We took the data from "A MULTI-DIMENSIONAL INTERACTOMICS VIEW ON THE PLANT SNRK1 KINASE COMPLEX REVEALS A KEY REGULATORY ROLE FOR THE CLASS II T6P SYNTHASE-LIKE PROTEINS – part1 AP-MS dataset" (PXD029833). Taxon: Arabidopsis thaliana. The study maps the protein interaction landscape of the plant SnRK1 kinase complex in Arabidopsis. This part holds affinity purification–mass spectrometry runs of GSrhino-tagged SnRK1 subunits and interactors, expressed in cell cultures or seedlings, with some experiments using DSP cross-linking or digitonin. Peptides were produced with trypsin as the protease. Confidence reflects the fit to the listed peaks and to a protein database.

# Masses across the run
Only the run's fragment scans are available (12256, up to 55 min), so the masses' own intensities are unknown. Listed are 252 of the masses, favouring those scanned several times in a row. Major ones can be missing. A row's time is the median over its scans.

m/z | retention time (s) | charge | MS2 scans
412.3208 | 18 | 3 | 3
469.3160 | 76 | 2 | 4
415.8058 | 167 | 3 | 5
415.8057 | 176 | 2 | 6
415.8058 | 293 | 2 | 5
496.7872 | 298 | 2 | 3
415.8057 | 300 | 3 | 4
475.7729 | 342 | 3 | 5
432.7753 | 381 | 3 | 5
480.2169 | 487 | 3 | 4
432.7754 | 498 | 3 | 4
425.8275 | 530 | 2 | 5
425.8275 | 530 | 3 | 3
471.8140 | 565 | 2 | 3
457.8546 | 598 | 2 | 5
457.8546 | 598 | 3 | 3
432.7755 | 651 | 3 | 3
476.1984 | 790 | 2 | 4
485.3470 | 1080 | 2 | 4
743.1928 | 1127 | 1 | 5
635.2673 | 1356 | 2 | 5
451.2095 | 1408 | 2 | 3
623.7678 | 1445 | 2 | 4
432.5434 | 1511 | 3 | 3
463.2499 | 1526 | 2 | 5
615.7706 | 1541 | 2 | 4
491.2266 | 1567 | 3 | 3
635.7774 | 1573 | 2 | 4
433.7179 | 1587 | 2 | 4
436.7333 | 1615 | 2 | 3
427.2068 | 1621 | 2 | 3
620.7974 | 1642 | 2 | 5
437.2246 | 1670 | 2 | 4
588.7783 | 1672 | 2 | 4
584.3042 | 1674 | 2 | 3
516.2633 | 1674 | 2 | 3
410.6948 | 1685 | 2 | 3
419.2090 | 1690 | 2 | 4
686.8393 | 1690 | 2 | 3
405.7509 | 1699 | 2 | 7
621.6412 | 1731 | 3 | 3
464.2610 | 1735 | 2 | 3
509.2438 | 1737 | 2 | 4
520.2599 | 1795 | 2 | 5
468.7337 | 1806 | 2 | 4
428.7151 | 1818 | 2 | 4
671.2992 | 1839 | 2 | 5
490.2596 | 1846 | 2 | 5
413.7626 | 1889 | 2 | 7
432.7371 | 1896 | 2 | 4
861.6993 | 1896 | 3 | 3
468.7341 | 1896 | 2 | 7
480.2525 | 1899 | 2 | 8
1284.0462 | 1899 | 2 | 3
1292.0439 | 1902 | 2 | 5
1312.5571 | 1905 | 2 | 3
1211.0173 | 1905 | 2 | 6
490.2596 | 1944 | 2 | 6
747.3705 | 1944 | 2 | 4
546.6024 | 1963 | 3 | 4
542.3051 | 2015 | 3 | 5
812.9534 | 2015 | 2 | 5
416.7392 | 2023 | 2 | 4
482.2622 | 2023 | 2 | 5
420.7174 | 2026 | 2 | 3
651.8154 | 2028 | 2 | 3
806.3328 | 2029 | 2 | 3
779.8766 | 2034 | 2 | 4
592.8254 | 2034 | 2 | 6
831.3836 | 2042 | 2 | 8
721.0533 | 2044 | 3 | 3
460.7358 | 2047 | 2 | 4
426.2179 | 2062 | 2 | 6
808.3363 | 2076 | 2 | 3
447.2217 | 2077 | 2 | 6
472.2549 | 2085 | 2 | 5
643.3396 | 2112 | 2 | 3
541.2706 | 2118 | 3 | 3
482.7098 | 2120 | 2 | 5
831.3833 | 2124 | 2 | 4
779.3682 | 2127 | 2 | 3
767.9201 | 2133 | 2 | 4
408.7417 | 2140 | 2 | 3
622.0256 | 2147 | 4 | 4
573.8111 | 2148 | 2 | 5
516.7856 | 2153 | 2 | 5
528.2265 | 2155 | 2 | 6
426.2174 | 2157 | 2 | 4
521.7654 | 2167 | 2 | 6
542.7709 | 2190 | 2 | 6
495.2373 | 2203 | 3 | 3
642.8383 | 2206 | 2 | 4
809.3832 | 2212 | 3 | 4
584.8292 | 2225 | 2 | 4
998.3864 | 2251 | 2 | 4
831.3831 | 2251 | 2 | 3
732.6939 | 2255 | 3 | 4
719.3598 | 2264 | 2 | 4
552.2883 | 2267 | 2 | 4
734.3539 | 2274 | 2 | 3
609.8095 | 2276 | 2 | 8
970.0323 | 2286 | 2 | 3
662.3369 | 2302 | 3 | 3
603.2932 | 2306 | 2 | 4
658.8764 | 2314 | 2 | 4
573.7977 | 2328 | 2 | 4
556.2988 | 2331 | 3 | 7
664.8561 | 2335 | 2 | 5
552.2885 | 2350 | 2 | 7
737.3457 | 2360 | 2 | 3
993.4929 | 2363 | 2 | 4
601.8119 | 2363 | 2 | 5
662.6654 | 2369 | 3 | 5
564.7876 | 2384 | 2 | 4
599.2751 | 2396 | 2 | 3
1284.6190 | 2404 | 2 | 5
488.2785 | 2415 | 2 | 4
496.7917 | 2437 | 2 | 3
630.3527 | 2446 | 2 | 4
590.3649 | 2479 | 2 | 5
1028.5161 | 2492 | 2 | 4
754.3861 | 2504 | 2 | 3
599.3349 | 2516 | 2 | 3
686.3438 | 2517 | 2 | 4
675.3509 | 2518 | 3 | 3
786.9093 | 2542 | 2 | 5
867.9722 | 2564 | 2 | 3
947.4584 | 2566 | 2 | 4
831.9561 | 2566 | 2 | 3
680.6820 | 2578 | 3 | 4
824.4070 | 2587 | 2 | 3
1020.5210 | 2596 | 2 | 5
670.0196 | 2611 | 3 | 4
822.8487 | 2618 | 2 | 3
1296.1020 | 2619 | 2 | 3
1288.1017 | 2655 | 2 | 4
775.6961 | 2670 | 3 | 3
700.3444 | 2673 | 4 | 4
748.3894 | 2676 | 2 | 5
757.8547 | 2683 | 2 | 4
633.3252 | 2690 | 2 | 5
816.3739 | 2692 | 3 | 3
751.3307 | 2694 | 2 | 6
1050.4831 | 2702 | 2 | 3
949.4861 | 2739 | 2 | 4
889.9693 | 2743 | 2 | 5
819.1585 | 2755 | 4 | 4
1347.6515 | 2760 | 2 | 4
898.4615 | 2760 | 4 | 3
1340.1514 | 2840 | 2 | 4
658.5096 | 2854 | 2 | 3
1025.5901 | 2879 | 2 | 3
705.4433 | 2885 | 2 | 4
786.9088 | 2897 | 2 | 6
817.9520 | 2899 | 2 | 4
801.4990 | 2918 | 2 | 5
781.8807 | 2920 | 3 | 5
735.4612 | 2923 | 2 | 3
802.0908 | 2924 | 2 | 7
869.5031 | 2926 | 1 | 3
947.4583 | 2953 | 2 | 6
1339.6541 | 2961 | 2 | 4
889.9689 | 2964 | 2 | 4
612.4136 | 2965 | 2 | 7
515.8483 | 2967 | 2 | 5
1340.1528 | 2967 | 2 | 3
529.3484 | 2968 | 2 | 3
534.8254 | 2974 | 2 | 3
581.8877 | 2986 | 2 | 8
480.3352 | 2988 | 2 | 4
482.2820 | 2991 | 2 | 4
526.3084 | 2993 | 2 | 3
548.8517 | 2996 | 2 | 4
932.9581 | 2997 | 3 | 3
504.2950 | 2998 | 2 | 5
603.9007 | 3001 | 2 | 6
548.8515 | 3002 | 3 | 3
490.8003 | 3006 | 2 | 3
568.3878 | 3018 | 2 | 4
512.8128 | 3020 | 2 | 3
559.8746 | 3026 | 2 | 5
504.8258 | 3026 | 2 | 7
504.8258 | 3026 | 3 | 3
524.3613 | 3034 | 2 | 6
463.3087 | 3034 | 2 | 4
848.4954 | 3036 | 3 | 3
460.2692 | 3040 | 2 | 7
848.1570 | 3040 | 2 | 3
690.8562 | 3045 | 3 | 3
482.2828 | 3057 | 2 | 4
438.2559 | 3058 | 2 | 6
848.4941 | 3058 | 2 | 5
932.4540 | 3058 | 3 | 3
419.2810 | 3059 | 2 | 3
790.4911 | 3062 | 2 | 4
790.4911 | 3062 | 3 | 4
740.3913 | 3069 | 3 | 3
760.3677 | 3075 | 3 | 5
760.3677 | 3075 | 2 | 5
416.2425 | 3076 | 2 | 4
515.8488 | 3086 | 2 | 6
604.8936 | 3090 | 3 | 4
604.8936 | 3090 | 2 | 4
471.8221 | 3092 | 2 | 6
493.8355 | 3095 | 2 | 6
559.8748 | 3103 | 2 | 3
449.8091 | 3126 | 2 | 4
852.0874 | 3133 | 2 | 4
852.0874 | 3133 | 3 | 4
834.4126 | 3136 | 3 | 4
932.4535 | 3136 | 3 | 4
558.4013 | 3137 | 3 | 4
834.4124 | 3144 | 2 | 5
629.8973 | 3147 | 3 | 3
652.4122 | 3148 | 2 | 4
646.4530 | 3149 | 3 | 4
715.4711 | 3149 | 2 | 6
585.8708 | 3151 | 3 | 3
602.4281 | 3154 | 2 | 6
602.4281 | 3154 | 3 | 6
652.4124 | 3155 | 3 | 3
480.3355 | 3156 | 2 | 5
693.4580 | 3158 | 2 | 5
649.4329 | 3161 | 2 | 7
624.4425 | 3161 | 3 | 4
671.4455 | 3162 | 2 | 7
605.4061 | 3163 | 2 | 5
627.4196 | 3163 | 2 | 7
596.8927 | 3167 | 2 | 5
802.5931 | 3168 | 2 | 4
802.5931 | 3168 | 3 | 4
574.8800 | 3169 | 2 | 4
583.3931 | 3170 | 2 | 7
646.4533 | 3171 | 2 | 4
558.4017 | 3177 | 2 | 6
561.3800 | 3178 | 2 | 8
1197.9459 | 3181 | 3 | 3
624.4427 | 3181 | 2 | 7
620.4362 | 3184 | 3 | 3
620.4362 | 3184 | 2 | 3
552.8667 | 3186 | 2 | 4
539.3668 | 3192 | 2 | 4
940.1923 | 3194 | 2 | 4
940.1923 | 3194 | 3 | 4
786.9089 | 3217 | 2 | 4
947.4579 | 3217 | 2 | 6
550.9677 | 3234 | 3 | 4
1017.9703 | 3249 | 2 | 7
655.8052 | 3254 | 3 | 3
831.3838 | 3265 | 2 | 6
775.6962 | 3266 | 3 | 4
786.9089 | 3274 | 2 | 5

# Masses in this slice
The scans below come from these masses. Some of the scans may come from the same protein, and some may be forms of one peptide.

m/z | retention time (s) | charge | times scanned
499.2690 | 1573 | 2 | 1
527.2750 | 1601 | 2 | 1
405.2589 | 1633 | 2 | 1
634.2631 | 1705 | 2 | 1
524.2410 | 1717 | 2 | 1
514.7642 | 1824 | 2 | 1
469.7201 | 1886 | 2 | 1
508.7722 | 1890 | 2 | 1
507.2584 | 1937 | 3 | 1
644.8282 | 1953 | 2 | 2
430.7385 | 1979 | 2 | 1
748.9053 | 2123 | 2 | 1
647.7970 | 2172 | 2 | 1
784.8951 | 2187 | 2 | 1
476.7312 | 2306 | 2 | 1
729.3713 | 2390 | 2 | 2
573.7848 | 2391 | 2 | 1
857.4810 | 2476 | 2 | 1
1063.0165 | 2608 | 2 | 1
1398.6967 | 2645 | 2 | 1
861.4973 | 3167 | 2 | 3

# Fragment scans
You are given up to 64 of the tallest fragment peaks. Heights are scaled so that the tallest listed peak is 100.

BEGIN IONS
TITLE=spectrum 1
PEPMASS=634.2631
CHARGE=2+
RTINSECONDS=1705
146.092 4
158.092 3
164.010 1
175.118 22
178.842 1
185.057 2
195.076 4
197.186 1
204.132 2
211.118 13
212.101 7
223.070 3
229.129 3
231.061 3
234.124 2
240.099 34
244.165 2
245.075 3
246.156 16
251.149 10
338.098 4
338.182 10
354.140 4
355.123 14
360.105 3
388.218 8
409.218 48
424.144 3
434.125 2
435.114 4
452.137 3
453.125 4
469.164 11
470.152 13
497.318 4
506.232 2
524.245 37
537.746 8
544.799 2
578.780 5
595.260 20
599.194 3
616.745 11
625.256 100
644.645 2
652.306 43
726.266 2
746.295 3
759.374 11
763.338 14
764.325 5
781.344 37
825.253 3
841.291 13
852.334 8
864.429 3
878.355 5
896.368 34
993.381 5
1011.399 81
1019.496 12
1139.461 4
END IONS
Candidate: QQDDEQDYAR
Estimated probability: 0.99
Alternatives: none in contention
Protein: Ethylene-responsive transcription factor ERF115 (ERF115, Q9LY29)
Annotated peaks: y1-NH3 (158.092); y1 (175.118); a2 (229.129); int. DD (231.061); b2-NH3 (240.099); int. DE (245.075); y2 (246.156); b3-H2O (354.140); b3-NH3 (355.123); int. DDE (360.105); y3 (409.218); b4-H2O (469.164); b4-NH3 (470.152); y4-H2O (506.232); y4 (524.245); b5-NH3 (599.194); precursor-H2O++ (625.256); y5 (652.306); b6-H2O (726.266); y6-H2O (763.338); y6-NH3 (764.325); y6 (781.344); b7-H2O (841.291); y7-H2O (878.355); y7 (896.368); y8-H2O (993.381); y8 (1011.399); y9 (1139.461)

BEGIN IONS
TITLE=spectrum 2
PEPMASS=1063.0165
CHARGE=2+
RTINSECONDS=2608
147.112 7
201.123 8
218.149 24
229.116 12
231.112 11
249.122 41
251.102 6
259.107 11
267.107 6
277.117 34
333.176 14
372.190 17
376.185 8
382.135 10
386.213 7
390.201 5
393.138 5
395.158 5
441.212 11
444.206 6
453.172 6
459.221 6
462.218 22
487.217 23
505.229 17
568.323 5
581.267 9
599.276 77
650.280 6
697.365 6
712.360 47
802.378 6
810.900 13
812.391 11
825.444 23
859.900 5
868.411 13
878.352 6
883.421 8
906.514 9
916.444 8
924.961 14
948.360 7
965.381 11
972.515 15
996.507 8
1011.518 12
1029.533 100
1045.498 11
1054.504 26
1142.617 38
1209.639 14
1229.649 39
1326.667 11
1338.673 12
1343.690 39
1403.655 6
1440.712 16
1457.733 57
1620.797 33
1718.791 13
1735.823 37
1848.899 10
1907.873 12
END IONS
Candidate: EFLDYNNSIGFIIHEDAK
Estimated probability: 0.99
Alternatives: none in contention
Protein: Eukaryotic translation initiation factor 4E-1 (EIF4E1, O23252)
Annotated peaks: y1 (147.112); y2-NH3 (201.123); y2 (218.149); int. LD (229.116); a2 (249.122); b2-H2O (259.107); int. HE (267.107); b2 (277.117); y3 (333.176); b3-H2O (372.190); int. FLD (376.185); int. HED (382.135); b3 (390.201); int. DYN (393.138); y4-H2O (444.206); int. HEDA (453.172); y4 (462.218); b4-H2O (487.217); b4 (505.229); y5-H2O (581.267); y5 (599.276); b5-H2O (650.280); y6 (712.360); y14++ (810.900); y7 (825.444); y15-NH3++ (859.900); y15++ (868.411); y16-NH3++ (916.444); y16++ (924.961); y8 (972.515); y9-H2O (1011.518); y9 (1029.533); precursor-NH3++ (1054.504); y10 (1142.617); y11 (1229.649); y12-NH3 (1326.667); y12 (1343.690); y13-NH3 (1440.712); y13 (1457.733); y14 (1620.797); y15-NH3 (1718.791); y15 (1735.823); y16 (1848.899); b16 (1907.873)

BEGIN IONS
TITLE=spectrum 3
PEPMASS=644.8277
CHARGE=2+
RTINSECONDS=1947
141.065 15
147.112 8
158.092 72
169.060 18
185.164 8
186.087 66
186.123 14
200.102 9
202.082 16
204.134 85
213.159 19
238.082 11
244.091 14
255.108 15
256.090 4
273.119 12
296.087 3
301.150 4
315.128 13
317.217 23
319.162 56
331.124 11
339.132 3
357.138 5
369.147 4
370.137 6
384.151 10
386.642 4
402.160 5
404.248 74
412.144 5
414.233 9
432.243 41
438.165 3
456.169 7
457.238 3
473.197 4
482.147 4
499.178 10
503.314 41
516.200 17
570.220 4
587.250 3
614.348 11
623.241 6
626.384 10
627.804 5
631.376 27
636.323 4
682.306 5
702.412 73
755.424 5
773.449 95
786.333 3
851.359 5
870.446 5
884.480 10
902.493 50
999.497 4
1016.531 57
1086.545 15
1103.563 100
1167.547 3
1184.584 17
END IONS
Candidate: NASNEAAQVSIGK
Estimated probability: 0.99
Alternatives: none in contention
Protein: Eukaryotic translation initiation factor 4E-1 (EIF4E1, O23252)
Annotated peaks: y1 (147.112); a2 (158.092); b2-NH3 (169.060); b2 (186.087); y2-H2O (186.123); int. AQ (200.102); int. SN (202.082); y2 (204.134); int. NE (244.091); b3-H2O (255.108); b3-NH3 (256.090); b3 (273.119); int. NEA (315.128); y3 (317.217); int. SNE (331.124); b4-H2O (369.147); b4-NH3 (370.137); int. ASNE (402.160); y4 (404.248); b5-NH3 (499.178); y5 (503.314); b5 (516.200); b6-NH3 (570.220); y6-NH3 (614.348); y6 (631.376); y7 (702.412); y8 (773.449); b8 (786.333); y9-H2O (884.480); y9 (902.493); y10-NH3 (999.497); y10 (1016.531); y11-NH3 (1086.545); y11 (1103.563)

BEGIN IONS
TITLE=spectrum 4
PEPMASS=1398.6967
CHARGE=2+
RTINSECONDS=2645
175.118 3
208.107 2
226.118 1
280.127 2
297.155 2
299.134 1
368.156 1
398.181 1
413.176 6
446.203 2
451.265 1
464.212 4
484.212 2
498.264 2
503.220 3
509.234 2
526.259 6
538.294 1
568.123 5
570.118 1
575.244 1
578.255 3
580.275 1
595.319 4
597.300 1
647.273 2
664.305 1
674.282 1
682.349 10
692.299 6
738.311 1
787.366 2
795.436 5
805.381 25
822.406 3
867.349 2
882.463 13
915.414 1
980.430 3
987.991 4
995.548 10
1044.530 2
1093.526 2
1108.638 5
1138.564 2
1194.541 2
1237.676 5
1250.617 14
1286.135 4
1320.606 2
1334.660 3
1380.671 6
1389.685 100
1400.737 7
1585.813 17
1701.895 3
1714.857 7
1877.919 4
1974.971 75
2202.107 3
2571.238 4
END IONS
Candidate: QPAPSGGNLPYEGQYEILSLSGSYIR
Estimated probability: 0.99
Alternatives: none in contention
Protein: AT-hook motif nuclear-localized protein 14 (AHL14, A1L4X7)
Annotated peaks: y1 (175.118); b2-H2O (208.107); b2 (226.118); b3-NH3 (280.127); b3 (297.155); int. PSGG (299.134); int. PSGGN (413.176); y3 (451.265); b5-NH3 (464.212); int. PSGGNL (526.259); y4 (538.294); int. PYEGQ (575.244); b7-NH3 (578.255); y5 (595.319); y6 (682.349); b8-NH3 (692.299); int. PYEGQY (738.311); y7 (795.436); b9-NH3 (805.381); b9 (822.406); y8 (882.463); y17++ (987.991); y9 (995.548); y18++ (1044.530); y10 (1108.638); b12-NH3 (1194.541); y11 (1237.676); y23++ (1250.617); y24++ (1286.135); y25++ (1334.660); precursor-H2O++ (1389.685); y12 (1400.737); y14 (1585.813); y15 (1714.857); y16 (1877.919); y17 (1974.971)

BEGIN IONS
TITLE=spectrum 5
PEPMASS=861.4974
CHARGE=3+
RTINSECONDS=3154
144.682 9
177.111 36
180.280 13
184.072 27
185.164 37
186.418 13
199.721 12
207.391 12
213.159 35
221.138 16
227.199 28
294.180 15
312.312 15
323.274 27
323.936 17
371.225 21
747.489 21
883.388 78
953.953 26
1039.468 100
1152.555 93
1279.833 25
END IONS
Candidate: no reliable match

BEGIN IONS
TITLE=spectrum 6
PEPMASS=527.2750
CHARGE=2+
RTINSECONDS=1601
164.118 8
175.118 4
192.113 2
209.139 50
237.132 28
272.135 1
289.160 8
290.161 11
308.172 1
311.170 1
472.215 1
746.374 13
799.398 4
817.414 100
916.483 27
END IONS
Candidate: HVAGTVAENR
Estimated probability: 0.99
Alternatives: none in contention
Protein: Protein ESSENTIAL FOR POTEXVIRUS ACCUMULATION 1 (EXA1, Q9FMM3)
Annotated peaks: y1 (175.118); a2 (209.139); b2 (237.132); y2-NH3 (272.135); y2 (289.160); b3-H2O (290.161); b3 (308.172); y4-NH3 (472.215); y7 (746.374); y8-H2O (799.398); y8 (817.414); y9 (916.483)

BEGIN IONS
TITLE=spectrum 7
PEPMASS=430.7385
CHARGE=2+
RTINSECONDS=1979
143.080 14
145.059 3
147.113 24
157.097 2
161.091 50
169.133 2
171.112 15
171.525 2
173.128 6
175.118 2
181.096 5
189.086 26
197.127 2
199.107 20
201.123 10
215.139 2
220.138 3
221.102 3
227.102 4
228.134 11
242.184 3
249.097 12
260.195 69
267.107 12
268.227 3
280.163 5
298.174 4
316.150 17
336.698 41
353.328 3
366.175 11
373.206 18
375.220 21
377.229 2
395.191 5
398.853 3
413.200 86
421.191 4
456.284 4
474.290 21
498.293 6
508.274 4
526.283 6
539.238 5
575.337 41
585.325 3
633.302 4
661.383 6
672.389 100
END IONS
Candidate: not identified

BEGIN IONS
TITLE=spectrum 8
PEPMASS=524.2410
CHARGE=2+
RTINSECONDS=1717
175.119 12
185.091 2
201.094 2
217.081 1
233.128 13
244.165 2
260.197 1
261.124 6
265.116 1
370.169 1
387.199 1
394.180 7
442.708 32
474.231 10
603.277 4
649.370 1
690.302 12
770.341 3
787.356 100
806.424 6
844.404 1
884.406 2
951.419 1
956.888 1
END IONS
Candidate: YPPSESPDR
Estimated probability: 0.99
Alternatives: none in contention
Protein: Flowering time control protein FCA (C24_LOCUS18204, A0A5S9XUY3)
Annotated peaks: y1 (175.119); int. PS (185.091); int. SE (217.081); a2 (233.128); b2 (261.124); y3-NH3 (370.169); y3 (387.199); y7++ (394.180); y8++ (442.708); y4 (474.231); y5 (603.277); y6 (690.302); y7-NH3 (770.341); y7 (787.356); y8 (884.406)

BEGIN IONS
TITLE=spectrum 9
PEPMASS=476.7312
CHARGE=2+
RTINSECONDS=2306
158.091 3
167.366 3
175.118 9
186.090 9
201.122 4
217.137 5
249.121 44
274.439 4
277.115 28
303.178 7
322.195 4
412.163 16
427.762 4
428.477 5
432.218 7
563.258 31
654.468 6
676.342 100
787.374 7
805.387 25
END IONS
Candidate: FELMEQR
Estimated probability: 0.99
Alternatives: none in contention
Protein: Protein FLX-like 3 (FLXL3, Q9C717)
Annotated peaks: y1-NH3 (158.091); y1 (175.118); a2 (249.121); b2 (277.115); y2 (303.178); y3 (432.218); y4 (563.258); y5 (676.342); y6-H2O (787.374); y6 (805.387)

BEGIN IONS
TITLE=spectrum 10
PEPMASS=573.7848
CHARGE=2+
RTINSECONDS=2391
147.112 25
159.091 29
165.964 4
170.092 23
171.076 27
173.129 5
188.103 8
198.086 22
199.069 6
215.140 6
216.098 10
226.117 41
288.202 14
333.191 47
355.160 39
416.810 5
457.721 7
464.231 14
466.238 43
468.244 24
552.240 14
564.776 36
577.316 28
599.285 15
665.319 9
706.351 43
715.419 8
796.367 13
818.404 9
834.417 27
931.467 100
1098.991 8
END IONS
Candidate: QSPQELMWK
Estimated probability: 0.99
Alternatives: none in contention
Protein: Flowering time control protein FCA (C24_LOCUS18204, A0A5S9XUY3)
Annotated peaks: y1 (147.112); imm(W) (159.091); a2 (188.103); b2-H2O (198.086); b2-NH3 (199.069); b2 (216.098); int. PQ (226.117); y2 (333.191); int. PQE (355.160); y7-NH3++ (457.721); y3 (464.231); y7++ (466.238); int. PQEL (468.244); b5-H2O (552.240); precursor-H2O++ (564.776); y4 (577.316); int. PQELM (599.285); b6-H2O (665.319); y5 (706.351); b7-H2O (796.367); y6 (834.417); y7 (931.467)

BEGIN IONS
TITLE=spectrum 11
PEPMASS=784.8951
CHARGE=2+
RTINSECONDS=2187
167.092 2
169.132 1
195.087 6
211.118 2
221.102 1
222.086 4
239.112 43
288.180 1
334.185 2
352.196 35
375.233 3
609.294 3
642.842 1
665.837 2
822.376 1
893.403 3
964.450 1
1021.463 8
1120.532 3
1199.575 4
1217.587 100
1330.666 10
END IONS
Candidate: THIPVGAASMNDISR
Estimated probability: 0.99
Alternatives: none in contention
Protein: Flowering time control protein FCA (C24_LOCUS18204, A0A5S9XUY3)
Annotated peaks: a2 (211.118); b2-H2O (221.102); b2 (239.112); b3-H2O (334.185); b3 (352.196); y3 (375.233); y12++ (609.294); y13++ (665.837); y7 (822.376); y8 (893.403); y9 (964.450); y10 (1021.463); y11 (1120.532); y12-H2O (1199.575); y12 (1217.587); y13 (1330.666)

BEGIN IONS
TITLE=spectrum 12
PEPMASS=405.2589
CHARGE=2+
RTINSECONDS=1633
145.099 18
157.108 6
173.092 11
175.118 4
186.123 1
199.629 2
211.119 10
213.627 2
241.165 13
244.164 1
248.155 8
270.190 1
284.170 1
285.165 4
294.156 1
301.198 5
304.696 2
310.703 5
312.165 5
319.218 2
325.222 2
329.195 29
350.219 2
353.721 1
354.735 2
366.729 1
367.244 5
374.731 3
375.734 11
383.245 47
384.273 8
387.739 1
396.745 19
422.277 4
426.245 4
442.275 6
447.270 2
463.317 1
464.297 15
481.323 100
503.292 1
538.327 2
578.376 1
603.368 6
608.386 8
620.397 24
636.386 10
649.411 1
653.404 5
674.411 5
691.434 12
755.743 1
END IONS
Candidate: no confident match

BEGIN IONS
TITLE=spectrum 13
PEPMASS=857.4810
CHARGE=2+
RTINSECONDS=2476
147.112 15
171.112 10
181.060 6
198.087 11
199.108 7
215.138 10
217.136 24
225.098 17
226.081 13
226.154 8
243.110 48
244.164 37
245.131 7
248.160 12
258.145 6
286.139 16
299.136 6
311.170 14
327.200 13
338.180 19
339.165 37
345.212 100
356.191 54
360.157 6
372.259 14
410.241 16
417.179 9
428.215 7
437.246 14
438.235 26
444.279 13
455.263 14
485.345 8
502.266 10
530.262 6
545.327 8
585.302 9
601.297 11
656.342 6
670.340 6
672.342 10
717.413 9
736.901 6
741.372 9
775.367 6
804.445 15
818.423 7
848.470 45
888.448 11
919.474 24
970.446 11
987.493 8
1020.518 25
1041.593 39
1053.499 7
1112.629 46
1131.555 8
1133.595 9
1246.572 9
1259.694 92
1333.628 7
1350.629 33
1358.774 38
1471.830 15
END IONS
Candidate: QNLVFAGQELELKPK
Estimated probability: 0.99
Alternatives: none in contention
Protein: La protein 1 (LA1, Q93ZV7)
Annotated peaks: y1 (147.112); b2-H2O (225.098); b2-NH3 (226.081); y2-H2O (226.154); b2 (243.110); y2 (244.164); int. NLV (327.200); b3-H2O (338.180); b3-NH3 (339.165); b3 (356.191); y3 (372.259); int. GQEL (428.215); b4-H2O (437.246); b4-NH3 (438.235); b4 (455.263); y4 (485.345); b5-NH3 (585.302); b6-NH3 (656.342); precursor-H2O++ (848.470); b9-NH3 (970.446); b9 (987.493); y9 (1041.593); y10 (1112.629); y11 (1259.694); y12 (1358.774); y13 (1471.830)

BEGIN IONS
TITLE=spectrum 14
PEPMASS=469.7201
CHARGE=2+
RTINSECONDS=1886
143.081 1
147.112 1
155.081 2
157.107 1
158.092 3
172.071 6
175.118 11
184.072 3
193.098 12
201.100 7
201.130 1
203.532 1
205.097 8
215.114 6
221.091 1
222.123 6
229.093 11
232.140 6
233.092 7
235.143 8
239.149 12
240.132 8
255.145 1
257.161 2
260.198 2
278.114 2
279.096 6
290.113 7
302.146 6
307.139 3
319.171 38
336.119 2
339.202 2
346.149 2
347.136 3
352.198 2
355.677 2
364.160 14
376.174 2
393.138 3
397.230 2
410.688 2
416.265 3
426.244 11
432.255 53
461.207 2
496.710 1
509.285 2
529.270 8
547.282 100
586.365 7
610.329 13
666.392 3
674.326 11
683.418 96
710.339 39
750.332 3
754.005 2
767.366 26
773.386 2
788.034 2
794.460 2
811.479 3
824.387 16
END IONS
Candidate: GGGGYDLSGR
Estimated probability: 0.99
Alternatives: none in contention
Protein: AT-hook motif nuclear-localized protein 14 (AHL14, A1L4X7)
Annotated peaks: y1-H2O (157.107); y1-NH3 (158.092); b3 (172.071); y1 (175.118); int. GY-CO (193.098); y2-NH3 (215.114); int. GY (221.091); b4 (229.093); y2 (232.140); int. GGY (278.114); int. YD (279.096); y3-NH3 (302.146); y3 (319.171); int. GYD (336.119); y6++ (355.677); int. GGYD (393.138); y4 (432.255); precursor-NH3++ (461.207); y5-H2O (529.270); y5 (547.282); y6 (710.339); y7-NH3 (750.332); y7 (767.366); y8 (824.387)

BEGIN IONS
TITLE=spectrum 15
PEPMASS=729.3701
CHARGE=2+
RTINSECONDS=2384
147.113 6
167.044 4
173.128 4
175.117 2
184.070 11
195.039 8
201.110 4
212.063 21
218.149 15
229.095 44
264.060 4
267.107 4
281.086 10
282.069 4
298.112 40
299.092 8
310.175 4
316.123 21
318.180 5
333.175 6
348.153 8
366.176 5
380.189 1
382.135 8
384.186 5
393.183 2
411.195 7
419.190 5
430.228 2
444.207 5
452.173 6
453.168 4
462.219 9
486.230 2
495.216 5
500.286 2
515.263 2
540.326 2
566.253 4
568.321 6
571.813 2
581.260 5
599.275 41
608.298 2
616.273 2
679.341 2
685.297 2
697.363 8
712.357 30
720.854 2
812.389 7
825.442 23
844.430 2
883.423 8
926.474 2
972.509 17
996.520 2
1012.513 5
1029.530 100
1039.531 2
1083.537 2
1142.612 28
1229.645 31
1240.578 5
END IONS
Compared with scan 2, this peptide measures about 667.29 Da lighter. Shared peaks include scan 2's y4, y5, y6, y7, y8, y9, y10 and y11. Shifted by that mass: that scan's b16 to 1240.578 (b11 here).
Candidate: NNSIGFIIHEDAK
Estimated probability: 0.99
Alternatives: none in contention
Protein: Eukaryotic translation initiation factor 4E-1 (EIF4E1, O23252)
Annotated peaks: y1 (147.113); b2-NH3 (212.063); y2 (218.149); b2 (229.095); int. HE (267.107); b3-H2O (298.112); b3 (316.123); int. IGF (318.180); y3 (333.175); int. IHE (380.189); int. HED (382.135); b4-H2O (411.195); y4-H2O (444.207); int. HEDA (453.168); y4 (462.219); b5 (486.230); int. IHED (495.216); y10++ (571.813); y5-H2O (581.260); y5 (599.275); b6-NH3 (616.273); y6 (712.357); precursor-NH3++ (720.854); y7 (825.442); y8 (972.509); b9 (996.520); y9-NH3 (1012.513); y9 (1029.530); y10 (1142.612); y11 (1229.645); b11 (1240.578)

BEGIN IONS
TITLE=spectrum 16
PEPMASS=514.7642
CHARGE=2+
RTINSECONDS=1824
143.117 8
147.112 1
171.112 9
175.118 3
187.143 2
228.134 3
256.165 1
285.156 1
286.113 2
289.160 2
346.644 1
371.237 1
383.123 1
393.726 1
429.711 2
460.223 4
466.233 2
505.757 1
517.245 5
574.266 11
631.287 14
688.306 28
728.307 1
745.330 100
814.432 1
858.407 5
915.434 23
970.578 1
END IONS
Candidate: IGIGGGGGGNGGR
Estimated probability: 0.99
Alternatives: none in contention
Protein: Flowering time control protein FCA (C24_LOCUS18204, A0A5S9XUY3)
Annotated peaks: a2 (143.117); b2 (171.112); y1 (175.118); int. GIG (228.134); int. GIGG (285.156); int. GGGN (286.113); y3 (289.160); y11++ (429.711); y5 (460.223); precursor-H2O++ (505.757); y6 (517.245); y7 (574.266); y8 (631.287); y9 (688.306); y10-NH3 (728.307); y10 (745.330); y11 (858.407); y12 (915.434)

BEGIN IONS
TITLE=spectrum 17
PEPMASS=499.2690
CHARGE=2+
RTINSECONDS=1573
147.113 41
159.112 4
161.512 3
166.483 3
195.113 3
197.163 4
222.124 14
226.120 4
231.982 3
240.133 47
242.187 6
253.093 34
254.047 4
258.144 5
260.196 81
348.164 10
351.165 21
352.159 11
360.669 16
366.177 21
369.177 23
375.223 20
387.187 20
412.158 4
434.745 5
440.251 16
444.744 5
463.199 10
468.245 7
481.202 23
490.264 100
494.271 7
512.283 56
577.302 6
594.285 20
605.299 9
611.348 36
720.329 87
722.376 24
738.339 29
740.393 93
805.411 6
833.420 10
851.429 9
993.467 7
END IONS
Candidate: EKEVHDLK
Estimated probability: 0.99
Alternatives: none in contention
Protein: Peroxisomal and mitochondrial division factor 2 (PMD2, Q9SHJ6)
Annotated peaks: y1 (147.113); b2-H2O (240.133); y2-H2O (242.187); int. HD (253.093); b2 (258.144); y2 (260.196); int. EVH-H2O (348.164); int. VHD (352.159); b6-H2O++ (360.669); int. EVH (366.177); b3-H2O (369.177); y3 (375.223); b3 (387.187); y7++ (434.745); b4-H2O (468.245); int. EVHD (481.202); precursor-H2O++ (490.264); y4-H2O (494.271); y4 (512.283); b5-H2O (605.299); y5 (611.348); b6-H2O (720.329); y6-H2O (722.376); b6 (738.339); y6 (740.393); b7-H2O (833.420); b7 (851.429)

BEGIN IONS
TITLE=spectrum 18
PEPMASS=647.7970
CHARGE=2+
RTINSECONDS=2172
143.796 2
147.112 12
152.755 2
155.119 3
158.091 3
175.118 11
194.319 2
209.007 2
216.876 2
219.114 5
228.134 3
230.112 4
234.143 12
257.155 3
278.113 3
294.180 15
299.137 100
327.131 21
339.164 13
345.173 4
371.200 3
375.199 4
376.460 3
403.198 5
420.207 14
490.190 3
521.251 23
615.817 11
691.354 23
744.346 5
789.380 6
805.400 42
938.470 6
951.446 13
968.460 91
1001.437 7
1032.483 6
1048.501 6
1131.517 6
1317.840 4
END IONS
Candidate: YYYNGLTGESK
Estimated probability: 0.90
Alternatives: none in contention
Protein: Flowering time control protein FCA (C24_LOCUS18204, A0A5S9XUY3)
Annotated peaks: y1 (147.112); y2 (234.143); int. YN (278.113); a2 (299.137); b2 (327.131); y3-H2O (345.173); y8++ (403.198); y4 (420.207); b3 (490.190); y5 (521.251); y7 (691.354); y8 (805.400); y9-NH3 (951.446); y9 (968.460); y10 (1131.517)

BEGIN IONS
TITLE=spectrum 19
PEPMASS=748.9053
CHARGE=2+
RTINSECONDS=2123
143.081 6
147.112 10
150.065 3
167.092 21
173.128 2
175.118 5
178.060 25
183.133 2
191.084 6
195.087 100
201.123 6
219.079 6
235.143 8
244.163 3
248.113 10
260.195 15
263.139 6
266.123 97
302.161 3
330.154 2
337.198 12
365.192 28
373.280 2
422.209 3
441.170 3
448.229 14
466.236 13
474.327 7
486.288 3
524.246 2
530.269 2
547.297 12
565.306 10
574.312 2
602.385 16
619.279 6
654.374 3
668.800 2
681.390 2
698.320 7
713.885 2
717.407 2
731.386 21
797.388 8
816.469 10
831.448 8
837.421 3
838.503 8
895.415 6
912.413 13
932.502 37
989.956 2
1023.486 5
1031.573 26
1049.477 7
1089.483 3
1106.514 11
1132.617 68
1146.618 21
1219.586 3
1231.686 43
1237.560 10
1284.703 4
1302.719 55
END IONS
Candidate: GHAVTVTNDGATILK
Estimated probability: 0.99
Alternatives: none in contention
Protein: T-complex protein 1 subunit beta (CCT2, Q940P8)
Annotated peaks: y1 (147.112); a2 (167.092); int. VT-CO (173.128); b2 (195.087); int. VT (201.123); b3-H2O (248.113); y2 (260.195); b3 (266.123); a4 (337.198); b4 (365.192); y3 (373.280); b5-H2O (448.229); b5 (466.236); y4 (474.327); b6-H2O (547.297); b6 (565.306); y6 (602.385); y7 (717.407); y8 (831.448); b9 (895.415); y9 (932.502); b11 (1023.486); y10 (1031.573); b12-H2O (1106.514); y11 (1132.617); y12 (1231.686); y13-H2O (1284.703); y13 (1302.719)

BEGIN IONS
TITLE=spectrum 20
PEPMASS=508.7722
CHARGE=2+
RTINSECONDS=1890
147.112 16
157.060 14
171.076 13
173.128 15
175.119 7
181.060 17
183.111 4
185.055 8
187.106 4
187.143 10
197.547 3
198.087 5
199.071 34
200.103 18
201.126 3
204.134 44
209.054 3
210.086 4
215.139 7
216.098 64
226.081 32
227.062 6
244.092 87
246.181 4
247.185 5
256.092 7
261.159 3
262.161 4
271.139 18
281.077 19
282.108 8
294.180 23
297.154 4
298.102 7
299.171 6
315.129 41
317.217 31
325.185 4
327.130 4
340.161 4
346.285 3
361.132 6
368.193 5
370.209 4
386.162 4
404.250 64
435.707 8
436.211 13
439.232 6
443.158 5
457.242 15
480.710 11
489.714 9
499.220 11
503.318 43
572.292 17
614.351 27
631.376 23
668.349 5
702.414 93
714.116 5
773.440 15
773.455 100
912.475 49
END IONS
Relative to scan 3, this peptide measures about 272.11 Da lighter. Recurring here: that scan's y1, y2, y3, y4, y5, y6, y7 and y8. Moved by the same mass: that scan's b5 to 244.092 (b2 here).
Candidate: NEAAQVSIGK
Estimated probability: 0.99
Alternatives: none in contention
Protein: Eukaryotic translation initiation factor 4E-1 (EIF4E1, O23252)
Annotated peaks: y1 (147.112); y2-NH3 (187.106); int. AQ (200.103); y2 (204.134); a2 (216.098); b2-H2O (226.081); b2 (244.092); int. AAQ (271.139); b3-NH3 (298.102); int. AQV (299.171); b3 (315.129); y3 (317.217); int. AAQV (370.209); b4 (386.162); y4 (404.250); y5 (503.318); y6-NH3 (614.351); y6 (631.376); y7 (702.414); y8 (773.455)

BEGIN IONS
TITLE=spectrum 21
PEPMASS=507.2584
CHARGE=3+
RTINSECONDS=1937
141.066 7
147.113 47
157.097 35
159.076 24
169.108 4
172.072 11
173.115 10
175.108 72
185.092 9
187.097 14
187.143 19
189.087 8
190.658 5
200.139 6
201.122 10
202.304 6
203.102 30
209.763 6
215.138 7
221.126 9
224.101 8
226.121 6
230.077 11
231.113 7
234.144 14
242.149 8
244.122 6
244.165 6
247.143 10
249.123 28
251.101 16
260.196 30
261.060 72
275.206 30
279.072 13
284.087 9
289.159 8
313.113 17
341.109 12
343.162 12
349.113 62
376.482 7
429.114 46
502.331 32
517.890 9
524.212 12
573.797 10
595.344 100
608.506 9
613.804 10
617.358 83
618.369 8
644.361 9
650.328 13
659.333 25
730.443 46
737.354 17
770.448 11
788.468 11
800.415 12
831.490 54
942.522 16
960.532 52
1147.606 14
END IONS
Candidate: TTGNGEETLDNLKK
Estimated probability: 0.99
Alternatives: none in contention
Protein: Protein ESSENTIAL FOR POTEXVIRUS ACCUMULATION 1 (EXA1, Q9FMM3)
Annotated peaks: y1 (147.113); a2 (175.108); b2-H2O (185.092); b2 (203.102); y2 (275.206); int. LDN (343.162); y4 (502.331); y10++ (573.797); y5 (617.358); y12-H2O++ (650.328); y12++ (659.333); y6 (730.443); y7 (831.490); y8-H2O (942.522); y8 (960.532)

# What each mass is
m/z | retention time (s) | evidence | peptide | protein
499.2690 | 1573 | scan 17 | EKEVHDLK | PMD2
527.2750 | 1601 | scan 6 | HVAGTVAENR | EXA1
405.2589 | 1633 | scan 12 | unlabelled | -
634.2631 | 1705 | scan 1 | QQDDEQDYAR | ERF115
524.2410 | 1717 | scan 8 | YPPSESPDR | Flowering time control protein FCA (A0A5S9XUY3)
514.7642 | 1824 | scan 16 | IGIGGGGGGNGGR | Flowering time control protein FCA (A0A5S9XUY3)
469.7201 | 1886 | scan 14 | GGGGYDLSGR | AHL14
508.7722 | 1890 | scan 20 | NEAAQVSIGK | EIF4E1
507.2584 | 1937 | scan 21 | TTGNGEETLDNLKK | EXA1
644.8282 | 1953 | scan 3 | NASNEAAQVSIGK | EIF4E1
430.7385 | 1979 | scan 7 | unlabelled | -
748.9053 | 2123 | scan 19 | GHAVTVTNDGATILK | CCT2
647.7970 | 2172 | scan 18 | YYYNGLTGESK | Flowering time control protein FCA (A0A5S9XUY3)
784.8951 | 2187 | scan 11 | THIPVGAASMNDISR | Flowering time control protein FCA (A0A5S9XUY3)
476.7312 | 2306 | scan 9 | FELMEQR | FLXL3
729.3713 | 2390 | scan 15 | NNSIGFIIHEDAK | EIF4E1
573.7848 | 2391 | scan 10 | QSPQELMWK | Flowering time control protein FCA (A0A5S9XUY3)
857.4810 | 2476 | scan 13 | QNLVFAGQELELKPK | LA1
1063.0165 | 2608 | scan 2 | EFLDYNNSIGFIIHEDAK | EIF4E1
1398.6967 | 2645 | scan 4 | QPAPSGGNLPYEGQYEILSLSGSYIR | AHL14
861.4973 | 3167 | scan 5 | unlabelled | -

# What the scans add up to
- Scans 2, 3, 15 and 20: 4 peptides of Eukaryotic translation initiation factor 4E-1 (EIF4E1, O23252). These scans cover residues 190-202 and 206-223 of its 235 residues.
- Scans 4 and 14: 2 peptides of AT-hook motif nuclear-localized protein 14 (AHL14, A1L4X7). These scans cover residues 215-240 and 385-394 of its 411 residues.
- Scans 6 and 21: 2 peptides of Protein ESSENTIAL FOR POTEXVIRUS ACCUMULATION 1 (EXA1, Q9FMM3). These scans cover residues 71-84 and 654-663 of its 1714 residues.
- Scans 8, 10, 11, 16 and 18: 5 peptides of Flowering time control protein FCA (C24_LOCUS18204, A0A5S9XUY3). These scans cover residues 94-106, 186-194, 734-744, 842-856 and 862-870 of its 873 residues.